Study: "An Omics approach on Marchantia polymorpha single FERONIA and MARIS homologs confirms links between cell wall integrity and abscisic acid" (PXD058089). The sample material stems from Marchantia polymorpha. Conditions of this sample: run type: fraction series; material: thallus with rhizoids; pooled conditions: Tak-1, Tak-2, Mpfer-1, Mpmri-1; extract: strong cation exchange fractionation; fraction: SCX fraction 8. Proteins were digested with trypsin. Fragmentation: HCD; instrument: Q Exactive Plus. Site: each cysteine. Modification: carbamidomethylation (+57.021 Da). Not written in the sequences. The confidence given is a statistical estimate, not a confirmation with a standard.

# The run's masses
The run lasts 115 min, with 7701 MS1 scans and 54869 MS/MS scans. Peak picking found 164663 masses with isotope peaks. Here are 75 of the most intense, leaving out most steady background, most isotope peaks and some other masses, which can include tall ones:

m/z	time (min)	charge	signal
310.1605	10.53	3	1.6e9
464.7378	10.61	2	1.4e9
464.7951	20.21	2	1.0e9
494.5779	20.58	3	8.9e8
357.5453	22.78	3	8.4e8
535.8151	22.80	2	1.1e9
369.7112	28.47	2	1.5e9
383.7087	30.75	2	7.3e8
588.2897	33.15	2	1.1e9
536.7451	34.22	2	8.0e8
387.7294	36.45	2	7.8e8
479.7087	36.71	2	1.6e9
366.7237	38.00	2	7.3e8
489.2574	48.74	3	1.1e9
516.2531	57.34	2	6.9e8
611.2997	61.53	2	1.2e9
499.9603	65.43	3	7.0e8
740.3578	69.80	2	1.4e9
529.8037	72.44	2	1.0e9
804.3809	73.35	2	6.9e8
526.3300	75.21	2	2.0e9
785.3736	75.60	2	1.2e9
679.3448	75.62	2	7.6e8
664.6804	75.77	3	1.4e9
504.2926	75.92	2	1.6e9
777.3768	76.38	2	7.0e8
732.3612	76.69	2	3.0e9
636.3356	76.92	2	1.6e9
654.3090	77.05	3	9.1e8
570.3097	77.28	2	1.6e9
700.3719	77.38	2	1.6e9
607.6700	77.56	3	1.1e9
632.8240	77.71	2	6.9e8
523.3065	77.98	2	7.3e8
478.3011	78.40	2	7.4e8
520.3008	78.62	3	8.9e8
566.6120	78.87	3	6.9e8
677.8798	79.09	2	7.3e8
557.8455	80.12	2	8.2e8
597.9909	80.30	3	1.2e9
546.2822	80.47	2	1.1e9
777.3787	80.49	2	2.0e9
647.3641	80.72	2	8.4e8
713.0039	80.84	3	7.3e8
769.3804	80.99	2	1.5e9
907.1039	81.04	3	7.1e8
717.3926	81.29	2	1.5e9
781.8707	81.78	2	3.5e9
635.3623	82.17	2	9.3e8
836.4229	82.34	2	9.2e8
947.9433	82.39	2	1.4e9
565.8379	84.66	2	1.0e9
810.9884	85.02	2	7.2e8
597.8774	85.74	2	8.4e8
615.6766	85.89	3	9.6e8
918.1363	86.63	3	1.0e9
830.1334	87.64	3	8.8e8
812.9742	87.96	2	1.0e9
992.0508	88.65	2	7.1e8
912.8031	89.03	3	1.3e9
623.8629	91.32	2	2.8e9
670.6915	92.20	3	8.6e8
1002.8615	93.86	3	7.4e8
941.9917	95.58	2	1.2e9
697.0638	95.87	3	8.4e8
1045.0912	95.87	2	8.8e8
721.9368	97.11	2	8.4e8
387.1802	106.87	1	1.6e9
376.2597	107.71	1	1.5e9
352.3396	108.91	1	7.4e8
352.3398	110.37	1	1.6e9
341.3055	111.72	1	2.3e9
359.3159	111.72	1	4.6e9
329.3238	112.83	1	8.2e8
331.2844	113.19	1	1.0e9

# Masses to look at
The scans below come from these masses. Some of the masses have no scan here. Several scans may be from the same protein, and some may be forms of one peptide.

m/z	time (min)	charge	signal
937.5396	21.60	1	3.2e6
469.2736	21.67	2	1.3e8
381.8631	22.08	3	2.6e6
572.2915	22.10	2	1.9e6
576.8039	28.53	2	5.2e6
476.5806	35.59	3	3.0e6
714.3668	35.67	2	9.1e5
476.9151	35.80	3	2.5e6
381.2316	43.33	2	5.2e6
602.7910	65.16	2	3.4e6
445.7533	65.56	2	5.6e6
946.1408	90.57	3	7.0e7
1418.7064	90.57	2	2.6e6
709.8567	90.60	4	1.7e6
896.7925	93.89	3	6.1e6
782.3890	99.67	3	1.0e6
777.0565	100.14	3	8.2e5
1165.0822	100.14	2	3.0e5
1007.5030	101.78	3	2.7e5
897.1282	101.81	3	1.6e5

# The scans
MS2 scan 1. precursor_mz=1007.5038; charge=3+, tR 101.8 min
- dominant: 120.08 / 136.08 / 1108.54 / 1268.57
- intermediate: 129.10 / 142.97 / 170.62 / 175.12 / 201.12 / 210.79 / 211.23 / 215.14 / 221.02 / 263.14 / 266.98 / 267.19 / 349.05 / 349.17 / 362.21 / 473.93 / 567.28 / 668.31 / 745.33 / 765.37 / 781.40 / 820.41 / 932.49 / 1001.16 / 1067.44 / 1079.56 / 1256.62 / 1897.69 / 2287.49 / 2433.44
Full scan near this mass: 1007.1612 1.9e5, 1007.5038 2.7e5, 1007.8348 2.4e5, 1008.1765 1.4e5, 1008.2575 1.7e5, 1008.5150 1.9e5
Plausible peptides:
1) YVVLFFYPLDFTFVCPTEITAFSDK picked at isotope +1 | 90%
Interpreted peaks:
349.17 y3
567.28 y5
781.40 y7
1108.54 y10
1268.57 y11
263.14 b2
362.21 b3
932.49 b7
129.10 y1-H2O
1001.16 p-H2O+++
215.14 internal IT
120.08 immonium F
136.08 immonium Y

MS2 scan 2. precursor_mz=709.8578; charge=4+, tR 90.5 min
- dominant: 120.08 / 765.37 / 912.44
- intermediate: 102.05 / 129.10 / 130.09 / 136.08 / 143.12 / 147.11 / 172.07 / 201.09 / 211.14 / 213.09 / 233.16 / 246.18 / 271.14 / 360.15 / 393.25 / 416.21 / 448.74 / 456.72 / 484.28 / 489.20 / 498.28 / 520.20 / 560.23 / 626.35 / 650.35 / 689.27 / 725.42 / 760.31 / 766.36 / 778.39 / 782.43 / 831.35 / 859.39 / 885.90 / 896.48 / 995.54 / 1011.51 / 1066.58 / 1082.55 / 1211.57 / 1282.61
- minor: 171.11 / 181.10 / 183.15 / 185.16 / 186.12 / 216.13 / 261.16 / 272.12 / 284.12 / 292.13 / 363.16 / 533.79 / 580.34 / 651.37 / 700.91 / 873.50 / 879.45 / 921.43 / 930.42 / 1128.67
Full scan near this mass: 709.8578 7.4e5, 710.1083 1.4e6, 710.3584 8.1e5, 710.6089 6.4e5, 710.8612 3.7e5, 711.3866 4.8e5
Plausible peptides:
1) SKEAPLVGNVAPDFEAEAVFDQEFVK | 99%
Interpreted peaks:
147.11 y1
246.18 y2
393.25 y3
650.35 y5
765.37 y6
912.44 y7
456.72 y7++
1011.51 y8
1082.55 y9
1211.57 y10
1282.61 y11
885.90 y15++
921.43 y16++
216.13 b2
416.21 b4
626.35 b6
725.42 b7
782.43 b8
896.48 b9
448.74 b9++
995.54 b10
498.28 b10++
1066.58 b11
533.79 b11++
129.10 y1-H2O
130.09 y1-NH3
879.45 b9-NH3
143.12 internal VA-CO
171.11 internal VA
172.07 internal GN
183.15 internal PL-CO
201.09 internal EA
211.14 internal PL
213.09 internal PD
271.14 internal VGN
272.12 internal AEA
284.12 internal APD
360.15 internal PDF
489.20 internal PDFE
520.20 internal FDQE
560.23 internal PDFEA
580.34 internal PLVGNV
689.27 internal PDFEAE
102.05 immonium E
120.08 immonium F

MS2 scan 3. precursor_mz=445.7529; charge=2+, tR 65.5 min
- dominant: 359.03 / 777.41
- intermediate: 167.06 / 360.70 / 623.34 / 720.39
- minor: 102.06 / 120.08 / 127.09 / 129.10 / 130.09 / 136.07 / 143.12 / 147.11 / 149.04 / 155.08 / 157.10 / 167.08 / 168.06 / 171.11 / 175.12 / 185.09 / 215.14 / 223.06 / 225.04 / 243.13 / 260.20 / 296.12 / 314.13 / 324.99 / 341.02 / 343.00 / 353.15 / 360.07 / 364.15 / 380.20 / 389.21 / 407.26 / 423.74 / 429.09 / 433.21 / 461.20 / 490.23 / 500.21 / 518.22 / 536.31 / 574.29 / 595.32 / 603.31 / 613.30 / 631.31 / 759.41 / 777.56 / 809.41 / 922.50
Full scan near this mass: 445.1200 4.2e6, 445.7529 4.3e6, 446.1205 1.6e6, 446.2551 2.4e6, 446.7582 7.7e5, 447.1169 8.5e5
Plausible peptides:
1) IGPSEFLK | 99%
Interpreted peaks:
147.11 y1
260.20 y2
407.26 y3
536.31 y4
623.34 y5
720.39 y6
360.70 y6++
777.41 y7
389.21 y7++
171.11 b2
631.31 b6
129.10 y1-H2O
130.09 y1-NH3
759.41 y7-H2O
380.20 y7-H2O++
613.30 b6-H2O
143.12 a2
603.31 a6
127.09 internal GP-CO
155.08 internal GP
157.10 internal PS-CO
167.08 internal PS-H2O
185.09 internal PS
296.12 internal PSE-H2O
314.13 internal PSE
364.15 internal SEF
461.20 internal PSEF
574.29 internal PSEFL
102.06 immonium E
120.08 immonium F

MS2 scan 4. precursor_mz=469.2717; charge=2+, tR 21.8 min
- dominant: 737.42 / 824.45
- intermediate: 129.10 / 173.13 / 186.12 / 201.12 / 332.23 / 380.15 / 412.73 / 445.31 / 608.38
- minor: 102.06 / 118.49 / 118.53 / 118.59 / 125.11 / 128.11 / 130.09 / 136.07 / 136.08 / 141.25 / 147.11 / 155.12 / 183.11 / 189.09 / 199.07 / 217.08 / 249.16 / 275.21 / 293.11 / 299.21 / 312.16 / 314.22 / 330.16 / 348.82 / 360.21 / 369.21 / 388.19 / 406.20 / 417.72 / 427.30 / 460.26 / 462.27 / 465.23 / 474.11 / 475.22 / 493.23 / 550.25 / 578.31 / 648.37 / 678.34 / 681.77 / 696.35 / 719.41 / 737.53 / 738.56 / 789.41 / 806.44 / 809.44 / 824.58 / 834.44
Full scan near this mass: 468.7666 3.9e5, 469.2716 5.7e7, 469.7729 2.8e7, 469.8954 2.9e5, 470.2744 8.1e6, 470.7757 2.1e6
Plausible peptides:
1) LSEYIGKK | 99%
Interpreted peaks:
147.11 y1
275.21 y2
332.23 y3
445.31 y4
608.38 y5
737.42 y6
369.21 y6++
824.45 y7
412.73 y7++
201.12 b2
330.16 b3
493.23 b4
129.10 y1-H2O
130.09 y1-NH3
314.22 y3-H2O
719.41 y6-H2O
360.21 y6-H2O++
806.44 y7-H2O
183.11 b2-H2O
312.16 b3-H2O
475.22 b4-H2O
173.13 a2
465.23 a4
460.26 p-H2O++
186.12 internal GK
189.09 internal SE-CO
199.07 internal SE-H2O
217.08 internal SE
293.11 internal EY
299.21 internal IGK
380.15 internal SEY
388.19 internal EYI-H2O
406.20 internal EYI
462.27 internal YIGK
102.06 immonium E
136.08 immonium Y

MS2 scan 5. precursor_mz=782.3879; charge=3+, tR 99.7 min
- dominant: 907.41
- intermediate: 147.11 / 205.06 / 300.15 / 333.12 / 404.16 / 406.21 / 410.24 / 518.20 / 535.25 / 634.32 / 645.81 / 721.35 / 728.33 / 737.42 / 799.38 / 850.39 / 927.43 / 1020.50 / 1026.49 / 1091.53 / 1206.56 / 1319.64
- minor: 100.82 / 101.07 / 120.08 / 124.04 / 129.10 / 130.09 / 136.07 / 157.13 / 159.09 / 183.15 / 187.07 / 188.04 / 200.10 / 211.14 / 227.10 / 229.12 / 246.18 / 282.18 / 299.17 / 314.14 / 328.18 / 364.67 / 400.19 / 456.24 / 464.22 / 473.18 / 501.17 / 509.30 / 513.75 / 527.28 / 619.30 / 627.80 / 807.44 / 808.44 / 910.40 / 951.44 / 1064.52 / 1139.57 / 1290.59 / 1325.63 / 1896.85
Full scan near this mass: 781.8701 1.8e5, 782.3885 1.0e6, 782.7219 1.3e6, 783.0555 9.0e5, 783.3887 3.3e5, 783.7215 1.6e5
Plausible peptides:
1) GM(+15.99)QANPLAQVLDALGESVECVK | 99%
Interpreted peaks:
147.11 y1
246.18 y2
406.21 y3
535.25 y4
634.32 y5
721.35 y6
850.39 y7
907.41 y8
1020.50 y9
1091.53 y10
1206.56 y11
1319.64 y12
205.06 b2
333.12 b3
404.16 b4
518.20 b5
728.33 b7
799.38 b8
927.43 b9
1026.49 b10
1139.57 b11
1325.63 b13
129.10 y1-H2O
130.09 y1-NH3
501.17 b5-NH3
910.40 b9-NH3
183.15 internal PL-CO
187.07 internal DA
200.10 internal QA
211.14 internal PL
229.12 internal LD
282.18 internal PLA
299.17 internal AQV
300.15 internal LDA
314.14 internal QAN
328.18 internal VLD
410.24 internal PLAQ
456.24 internal QVLD
509.30 internal PLAQV
101.07 immonium Q

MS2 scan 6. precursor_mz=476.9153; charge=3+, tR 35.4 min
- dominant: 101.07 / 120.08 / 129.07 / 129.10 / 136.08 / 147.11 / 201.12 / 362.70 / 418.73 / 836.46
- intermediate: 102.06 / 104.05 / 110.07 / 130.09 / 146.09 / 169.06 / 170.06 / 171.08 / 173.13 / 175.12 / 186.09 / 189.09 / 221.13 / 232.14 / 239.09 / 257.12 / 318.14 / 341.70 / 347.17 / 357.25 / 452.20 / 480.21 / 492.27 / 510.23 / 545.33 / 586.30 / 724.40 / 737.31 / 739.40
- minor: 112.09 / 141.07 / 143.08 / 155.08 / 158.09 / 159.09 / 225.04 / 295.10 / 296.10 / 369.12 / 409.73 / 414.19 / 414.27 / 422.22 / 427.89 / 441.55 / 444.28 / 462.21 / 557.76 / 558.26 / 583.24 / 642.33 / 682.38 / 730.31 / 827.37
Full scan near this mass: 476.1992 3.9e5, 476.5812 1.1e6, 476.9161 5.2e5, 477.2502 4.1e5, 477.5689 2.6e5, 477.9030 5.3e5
Plausible peptides:
1) AGQSTFPGHSTPIK picked at isotope +1 | 99%
Interpreted peaks:
147.11 y1
357.25 y3
545.33 y5
682.38 y6
341.70 y6++
739.40 y7
836.46 y8
418.73 y8++
492.27 y9++
586.30 y11++
129.07 b2
257.12 b3
129.10 y1-H2O
130.09 y1-NH3
409.73 y8-H2O++
101.07 a2
155.08 internal PG
158.09 internal GQ-CO
171.08 internal ST-H2O
186.09 internal GQ
189.09 internal ST
110.07 immonium H
120.08 immonium F

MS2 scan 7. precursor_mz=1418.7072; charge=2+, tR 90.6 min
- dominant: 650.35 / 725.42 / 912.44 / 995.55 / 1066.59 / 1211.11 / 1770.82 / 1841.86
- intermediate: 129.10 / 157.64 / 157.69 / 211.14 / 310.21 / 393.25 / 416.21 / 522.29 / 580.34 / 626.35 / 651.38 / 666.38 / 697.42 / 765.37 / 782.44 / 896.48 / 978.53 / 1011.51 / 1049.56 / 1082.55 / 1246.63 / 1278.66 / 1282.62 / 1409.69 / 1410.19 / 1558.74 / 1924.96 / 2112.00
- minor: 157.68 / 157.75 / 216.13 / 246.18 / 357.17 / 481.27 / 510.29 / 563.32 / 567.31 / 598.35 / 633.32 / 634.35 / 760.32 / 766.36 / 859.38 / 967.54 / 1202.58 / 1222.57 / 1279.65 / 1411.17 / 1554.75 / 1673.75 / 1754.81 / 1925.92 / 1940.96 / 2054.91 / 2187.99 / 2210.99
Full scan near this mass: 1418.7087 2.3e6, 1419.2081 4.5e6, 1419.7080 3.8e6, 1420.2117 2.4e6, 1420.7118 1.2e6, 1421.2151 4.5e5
The same neutral mass as scan 2, in a different charge state and at about the same time. The peaks in common include scan 2's y2, y3, y5, y6, y7, y8, y9 and y11.
Plausible peptides:
1) SKEAPLVGNVAPDFEAEAVFDQEFVK | 99%
Interpreted peaks:
246.18 y2
393.25 y3
522.29 y4
650.35 y5
765.37 y6
912.44 y7
1011.51 y8
1082.55 y9
1282.62 y11
1558.74 y13
1673.75 y14
1770.82 y15
1841.86 y16
2112.00 y19
1211.11 y22++
1246.63 y23++
216.13 b2
416.21 b4
626.35 b6
725.42 b7
782.44 b8
896.48 b9
995.55 b10
1066.59 b11
1278.66 b13
1924.96 b19
1222.57 b23++
129.10 y1-H2O
633.32 y5-NH3
1202.58 y22-NH3++
978.53 b10-NH3
1049.56 b11-NH3
598.35 a6
697.42 a7
1409.69 p-H2O++
1410.19 p-NH3++
211.14 internal PL
310.21 internal PLV
481.27 internal PLVGN
580.34 internal PLVGNV

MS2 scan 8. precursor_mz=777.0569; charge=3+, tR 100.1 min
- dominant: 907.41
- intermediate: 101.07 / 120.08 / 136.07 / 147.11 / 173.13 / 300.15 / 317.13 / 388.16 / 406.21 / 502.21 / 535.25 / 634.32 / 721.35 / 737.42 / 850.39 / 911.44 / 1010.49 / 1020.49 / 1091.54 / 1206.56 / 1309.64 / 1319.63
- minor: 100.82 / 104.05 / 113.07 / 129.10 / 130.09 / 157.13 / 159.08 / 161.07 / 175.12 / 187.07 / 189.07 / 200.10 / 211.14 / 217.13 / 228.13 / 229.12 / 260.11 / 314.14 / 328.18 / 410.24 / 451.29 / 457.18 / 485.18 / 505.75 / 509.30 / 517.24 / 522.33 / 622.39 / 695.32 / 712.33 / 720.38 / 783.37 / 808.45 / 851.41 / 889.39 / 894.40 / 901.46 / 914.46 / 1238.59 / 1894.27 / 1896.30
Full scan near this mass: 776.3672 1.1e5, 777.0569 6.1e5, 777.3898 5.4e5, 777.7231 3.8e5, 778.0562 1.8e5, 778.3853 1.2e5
Relative to scan 5, this peptide measures about 15.99 Da lighter. Recurring here: that scan's y5, y6, y7, y8, y9, y10, y11 and y12. Moved by the same mass: that scan's b2 to 189.07, b3 to 317.13, b4 to 388.16, b5 to 502.21, b7 to 712.33.
Plausible peptides:
1) GMQANPLAQVLDALGESVECVK | 99%
Interpreted peaks:
147.11 y1
406.21 y3
535.25 y4
634.32 y5
721.35 y6
850.39 y7
907.41 y8
1020.49 y9
1091.54 y10
1206.56 y11
1319.63 y12
914.46 y17++
189.07 b2
317.13 b3
388.16 b4
502.21 b5
712.33 b7
783.37 b8
911.44 b9
1010.49 b10
1238.59 b12
1309.64 b13
129.10 y1-H2O
130.09 y1-NH3
517.24 y4-H2O
889.39 y8-H2O
485.18 b5-NH3
695.32 b7-NH3
894.40 b9-NH3
161.07 a2
159.08 internal DA-CO
187.07 internal DA
200.10 internal QA
211.14 internal PL
228.13 internal QV
229.12 internal LD
260.11 internal MQ
300.15 internal LDA
314.14 internal QAN
328.18 internal VLD
410.24 internal PLAQ
509.30 internal PLAQV
622.39 internal PLAQVL
101.07 immonium Q
104.05 immonium M

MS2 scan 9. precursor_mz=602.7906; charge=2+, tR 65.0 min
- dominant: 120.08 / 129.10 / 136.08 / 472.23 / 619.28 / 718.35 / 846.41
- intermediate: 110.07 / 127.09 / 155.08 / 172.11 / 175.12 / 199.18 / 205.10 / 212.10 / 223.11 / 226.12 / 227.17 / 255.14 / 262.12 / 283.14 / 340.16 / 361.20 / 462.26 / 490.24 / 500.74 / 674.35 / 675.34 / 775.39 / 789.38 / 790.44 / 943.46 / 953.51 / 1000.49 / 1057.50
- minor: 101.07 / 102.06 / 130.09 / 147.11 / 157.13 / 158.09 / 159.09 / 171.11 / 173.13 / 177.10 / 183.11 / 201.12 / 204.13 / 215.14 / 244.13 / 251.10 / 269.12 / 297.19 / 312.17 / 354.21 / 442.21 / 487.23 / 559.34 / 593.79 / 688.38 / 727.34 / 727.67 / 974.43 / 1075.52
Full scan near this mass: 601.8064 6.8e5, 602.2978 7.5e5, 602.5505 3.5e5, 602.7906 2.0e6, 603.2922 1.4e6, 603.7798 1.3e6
Plausible peptides:
1) FGGPGAVEEWR | 99%
Interpreted peaks:
175.12 y1
361.20 y2
490.24 y3
619.28 y4
718.35 y5
789.38 y6
846.41 y7
943.46 y8
472.23 y8++
1000.49 y9
500.74 y9++
1057.50 y10
205.10 b2
262.12 b3
487.23 b6
158.09 y1-NH3
177.10 a2
593.79 p-H2O++
127.09 internal GP-CO
155.08 internal GP
171.11 internal AV
212.10 internal GGP
226.12 internal PGA
269.12 internal GGPG
283.14 internal GPGA
102.06 immonium E
120.08 immonium F
159.09 immonium W

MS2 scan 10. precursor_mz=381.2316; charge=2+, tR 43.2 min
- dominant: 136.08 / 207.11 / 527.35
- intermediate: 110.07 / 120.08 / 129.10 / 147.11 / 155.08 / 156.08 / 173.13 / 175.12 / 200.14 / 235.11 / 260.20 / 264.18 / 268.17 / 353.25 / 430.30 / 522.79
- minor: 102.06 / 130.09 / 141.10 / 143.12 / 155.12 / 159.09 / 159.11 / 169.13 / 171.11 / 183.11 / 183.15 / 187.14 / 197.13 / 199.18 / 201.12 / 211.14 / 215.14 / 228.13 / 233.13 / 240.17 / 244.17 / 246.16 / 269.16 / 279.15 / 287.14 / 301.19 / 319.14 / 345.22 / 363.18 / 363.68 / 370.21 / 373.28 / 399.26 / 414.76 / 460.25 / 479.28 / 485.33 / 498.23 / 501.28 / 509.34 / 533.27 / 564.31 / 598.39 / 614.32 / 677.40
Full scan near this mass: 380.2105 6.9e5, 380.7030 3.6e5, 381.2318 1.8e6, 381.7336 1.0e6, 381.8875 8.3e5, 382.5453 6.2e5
Plausible peptides:
1) YAPGLLK | 99%
Interpreted peaks:
147.11 y1
260.20 y2
373.28 y3
430.30 y4
527.35 y5
264.18 y5++
598.39 y6
235.11 b2
129.10 y1-H2O
130.09 y1-NH3
207.11 a2
143.12 internal GL-CO
155.08 internal PG
171.11 internal GL
268.17 internal PGL
136.08 immonium Y

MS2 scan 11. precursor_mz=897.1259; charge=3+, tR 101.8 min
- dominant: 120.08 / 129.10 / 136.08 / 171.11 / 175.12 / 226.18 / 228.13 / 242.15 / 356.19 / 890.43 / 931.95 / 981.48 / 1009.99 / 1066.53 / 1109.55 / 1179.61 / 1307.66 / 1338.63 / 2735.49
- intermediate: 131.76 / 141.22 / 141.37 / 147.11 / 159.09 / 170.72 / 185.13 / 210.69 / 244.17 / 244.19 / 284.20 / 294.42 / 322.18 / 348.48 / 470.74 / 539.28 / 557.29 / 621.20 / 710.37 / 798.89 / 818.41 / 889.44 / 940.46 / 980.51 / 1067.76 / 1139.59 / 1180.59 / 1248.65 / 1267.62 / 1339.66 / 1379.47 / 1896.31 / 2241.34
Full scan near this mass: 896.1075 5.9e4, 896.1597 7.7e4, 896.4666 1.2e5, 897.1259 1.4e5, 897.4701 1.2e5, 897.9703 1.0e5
Plausible peptides:
1) LNTEVIGVSTDSVFSHLAWIQTDR picked at isotope +1 | 90%
Interpreted peaks:
175.12 y1
818.41 y6
889.44 y7
1139.59 y9
931.95 y16++
981.48 y17++
1009.99 y18++
1066.53 y19++
1180.59 y21++
228.13 b2
557.29 b5
539.28 b5-H2O
710.37 b7-NH3
322.18 internal HLA
120.08 immonium F
159.09 immonium W

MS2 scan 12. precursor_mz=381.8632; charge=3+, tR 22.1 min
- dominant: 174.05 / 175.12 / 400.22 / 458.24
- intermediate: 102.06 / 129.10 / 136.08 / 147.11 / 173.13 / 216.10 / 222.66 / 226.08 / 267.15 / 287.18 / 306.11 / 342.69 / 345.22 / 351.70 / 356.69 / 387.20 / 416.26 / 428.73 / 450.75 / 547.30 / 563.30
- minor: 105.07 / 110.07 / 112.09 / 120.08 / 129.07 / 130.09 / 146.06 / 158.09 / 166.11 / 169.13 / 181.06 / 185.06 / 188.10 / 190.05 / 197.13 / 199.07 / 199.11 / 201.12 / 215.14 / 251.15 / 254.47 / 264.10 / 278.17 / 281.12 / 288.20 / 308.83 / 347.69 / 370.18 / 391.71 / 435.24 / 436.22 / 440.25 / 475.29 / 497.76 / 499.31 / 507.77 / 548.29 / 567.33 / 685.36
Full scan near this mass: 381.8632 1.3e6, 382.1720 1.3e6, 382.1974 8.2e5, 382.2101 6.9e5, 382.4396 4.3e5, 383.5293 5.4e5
Plausible peptides:
1) ENTPEELRR | 99%
Interpreted peaks:
175.12 y1
166.11 y2++
222.66 y3++
287.18 y4++
351.70 y5++
400.22 y6++
267.15 y6+++
450.75 y7++
507.77 y8++
158.09 y1-NH3
278.17 y4-H2O++
685.36 y5-NH3
342.69 y5-H2O++
391.71 y6-NH3++
226.08 b2-H2O
102.06 a1
216.10 a2
112.09 immonium R-NH3

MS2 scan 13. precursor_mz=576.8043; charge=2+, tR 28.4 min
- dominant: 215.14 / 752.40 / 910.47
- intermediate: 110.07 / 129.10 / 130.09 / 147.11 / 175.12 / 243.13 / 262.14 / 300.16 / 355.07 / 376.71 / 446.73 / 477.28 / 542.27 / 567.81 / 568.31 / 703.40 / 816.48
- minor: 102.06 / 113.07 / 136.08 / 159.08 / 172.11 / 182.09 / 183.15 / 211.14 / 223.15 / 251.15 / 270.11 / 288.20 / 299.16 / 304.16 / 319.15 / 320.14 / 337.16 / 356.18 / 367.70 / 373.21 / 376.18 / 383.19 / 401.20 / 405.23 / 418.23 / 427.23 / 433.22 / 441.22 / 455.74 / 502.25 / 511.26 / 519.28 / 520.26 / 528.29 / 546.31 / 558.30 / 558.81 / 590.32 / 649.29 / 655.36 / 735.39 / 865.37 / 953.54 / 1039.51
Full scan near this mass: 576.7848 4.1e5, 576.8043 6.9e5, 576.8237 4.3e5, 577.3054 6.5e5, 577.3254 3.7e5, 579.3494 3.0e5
Plausible peptides:
1) LEGTPLTHER | 99%
Interpreted peaks:
175.12 y1
304.16 y2
441.22 y3
542.27 y4
655.36 y5
752.40 y6
376.71 y6++
427.23 y7++
910.47 y8
455.74 y8++
1039.51 y9
520.26 y9++
243.13 b2
300.16 b3
401.20 b4
735.39 y6-NH3
367.70 y6-H2O++
418.23 y7-H2O++
446.73 y8-H2O++
511.26 y9-H2O++
383.19 b4-H2O
215.14 a2
373.21 a4
159.08 internal GT
183.15 internal PL-CO
211.14 internal PL
102.06 immonium E
110.07 immonium H
Likely also present: QAHIIATGVDK, 2+, precursor 576.82. Ions: y1 147.11, y2 262.14, b3 337.16, y5 519.28, y6 590.32, y7 703.40, y8 816.48, y9 953.54

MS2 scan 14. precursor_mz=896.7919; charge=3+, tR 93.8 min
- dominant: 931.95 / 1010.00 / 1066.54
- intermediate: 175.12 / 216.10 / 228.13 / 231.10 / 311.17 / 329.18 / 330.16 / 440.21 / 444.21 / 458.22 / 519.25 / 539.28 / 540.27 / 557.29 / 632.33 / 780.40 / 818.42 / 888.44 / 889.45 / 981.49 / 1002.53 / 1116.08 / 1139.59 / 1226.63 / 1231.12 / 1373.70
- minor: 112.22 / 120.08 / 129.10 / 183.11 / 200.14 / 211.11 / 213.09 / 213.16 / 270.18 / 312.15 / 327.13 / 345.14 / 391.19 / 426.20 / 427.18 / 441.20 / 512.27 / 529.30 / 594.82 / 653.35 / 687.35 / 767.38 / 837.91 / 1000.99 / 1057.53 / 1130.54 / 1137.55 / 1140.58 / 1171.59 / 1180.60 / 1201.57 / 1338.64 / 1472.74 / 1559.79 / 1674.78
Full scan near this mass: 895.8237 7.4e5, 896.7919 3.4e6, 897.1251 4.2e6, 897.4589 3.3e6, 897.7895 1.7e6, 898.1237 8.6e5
Plausible peptides:
1) LNTEVIGVSTDSVFSHLAWIQTDR | 99%
Interpreted peaks:
175.12 y1
391.19 y3
519.25 y4
632.33 y5
818.42 y6
889.45 y7
1002.53 y8
1139.59 y9
1226.63 y10
1373.70 y11
687.35 y11++
1559.79 y13
780.40 y13++
837.91 y14++
888.44 y15++
931.95 y16++
981.49 y17++
1010.00 y18++
1066.54 y19++
1116.08 y20++
1180.60 y21++
1231.12 y22++
228.13 b2
329.18 b3
458.22 b4
557.29 b5
1000.99 y18-H2O++
1057.53 y19-H2O++
1171.59 y21-H2O++
211.11 b2-NH3
311.17 b3-H2O
312.15 b3-NH3
440.21 b4-H2O
441.20 b4-NH3
539.28 b5-H2O
540.27 b5-NH3
653.35 b6-NH3
1140.58 b21-H2O++
200.14 a2
529.30 a5
213.09 internal TE-H2O
213.16 internal VI
216.10 internal NT
231.10 internal TE
270.18 internal VIG
327.13 internal NTE-H2O
330.16 internal TEV
345.14 internal NTE
444.21 internal NTEV
120.08 immonium F

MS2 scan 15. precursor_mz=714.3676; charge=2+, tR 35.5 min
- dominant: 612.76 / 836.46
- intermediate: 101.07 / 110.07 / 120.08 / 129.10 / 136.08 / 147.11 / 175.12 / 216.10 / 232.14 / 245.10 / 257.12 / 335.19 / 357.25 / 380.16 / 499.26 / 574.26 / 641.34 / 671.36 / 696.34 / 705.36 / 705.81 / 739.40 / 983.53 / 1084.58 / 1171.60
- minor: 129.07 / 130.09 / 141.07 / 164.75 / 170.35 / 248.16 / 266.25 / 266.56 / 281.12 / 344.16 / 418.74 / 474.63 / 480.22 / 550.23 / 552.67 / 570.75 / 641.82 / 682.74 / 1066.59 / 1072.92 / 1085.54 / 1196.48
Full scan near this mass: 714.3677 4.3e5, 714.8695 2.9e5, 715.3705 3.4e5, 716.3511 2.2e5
Plausible peptides:
1) AGQSTFPGHSTPIK | 99%
Interpreted peaks:
147.11 y1
357.25 y3
739.40 y7
836.46 y8
418.74 y8++
983.53 y9
1084.58 y10
1171.60 y11
129.07 b2
257.12 b3
344.16 b4
129.10 y1-H2O
130.09 y1-NH3
641.34 y12-H2O++
641.82 y12-NH3++
574.26 b6-H2O
101.07 a2
705.36 p-H2O++
216.10 internal QS
480.22 internal PGHST
110.07 immonium H
120.08 immonium F

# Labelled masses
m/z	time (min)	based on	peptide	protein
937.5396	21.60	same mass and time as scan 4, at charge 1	LSEYIGKK	thioredoxin-dependent peroxiredoxin (A0A176WJS1)
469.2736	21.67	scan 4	LSEYIGKK	thioredoxin-dependent peroxiredoxin (A0A176WJS1)
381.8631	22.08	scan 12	ENTPEELRR	Amine oxidase domain-containing protein (A0A176WD60)
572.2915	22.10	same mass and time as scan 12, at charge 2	ENTPEELRR	Amine oxidase domain-containing protein (A0A176WD60)
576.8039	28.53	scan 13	LEGTPLTHER	Amine oxidase domain-containing protein (A0A176WD60)
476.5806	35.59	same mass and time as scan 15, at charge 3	AGQSTFPGHSTPIK	Amine oxidase domain-containing protein (A0A176WD60)
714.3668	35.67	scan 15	AGQSTFPGHSTPIK	Amine oxidase domain-containing protein (A0A176WD60)
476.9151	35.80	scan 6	AGQSTFPGHSTPIK picked at isotope +1	Amine oxidase domain-containing protein (A0A176WD60)
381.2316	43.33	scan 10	YAPGLLK	Amine oxidase domain-containing protein (A0A176WD60)
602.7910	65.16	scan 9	FGGPGAVEEWR	Amine oxidase domain-containing protein (A0A176WD60)
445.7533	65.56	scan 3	IGPSEFLK	Amine oxidase domain-containing protein (A0A176WD60)
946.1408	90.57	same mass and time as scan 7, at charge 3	SKEAPLVGNVAPDFEAEAVFDQEFVK	thioredoxin-dependent peroxiredoxin (A0A176WJS1)
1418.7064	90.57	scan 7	SKEAPLVGNVAPDFEAEAVFDQEFVK	thioredoxin-dependent peroxiredoxin (A0A176WJS1)
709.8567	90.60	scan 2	SKEAPLVGNVAPDFEAEAVFDQEFVK	thioredoxin-dependent peroxiredoxin (A0A176WJS1)
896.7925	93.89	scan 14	LNTEVIGVSTDSVFSHLAWIQTDR	thioredoxin-dependent peroxiredoxin (A0A176WJS1)
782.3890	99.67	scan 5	GM(+15.99)QANPLAQVLDALGESVECVK	Amine oxidase domain-containing protein (A0A176WD60)
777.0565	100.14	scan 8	GMQANPLAQVLDALGESVECVK	Amine oxidase domain-containing protein (A0A176WD60)
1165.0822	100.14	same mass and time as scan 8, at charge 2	GMQANPLAQVLDALGESVECVK	Amine oxidase domain-containing protein (A0A176WD60)
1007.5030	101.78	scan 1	YVVLFFYPLDFTFVCPTEITAFSDK picked at isotope +1	thioredoxin-dependent peroxiredoxin (A0A176WJS1)
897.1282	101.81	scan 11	LNTEVIGVSTDSVFSHLAWIQTDR picked at isotope +1	thioredoxin-dependent peroxiredoxin (A0A176WJS1)

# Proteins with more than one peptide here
- Scans 1, 2, 4, 7, 11 and 14: 4 peptides of thioredoxin-dependent peroxiredoxin (AXG93_3822s1160, A0A176WJS1). These scans cover residues 78-103, 106-138 and 145-168 of its 275 residues.
- Scans 3, 5, 6, 8, 9, 10, 12, 13 and 15: 7 peptides of Amine oxidase domain-containing protein (AXG93_4201s1120, A0A176WD60). These scans cover residues 148-169, 186-193, 198-208, 243-249, 393-401, 524-533 and 548-561 of its 605 residues.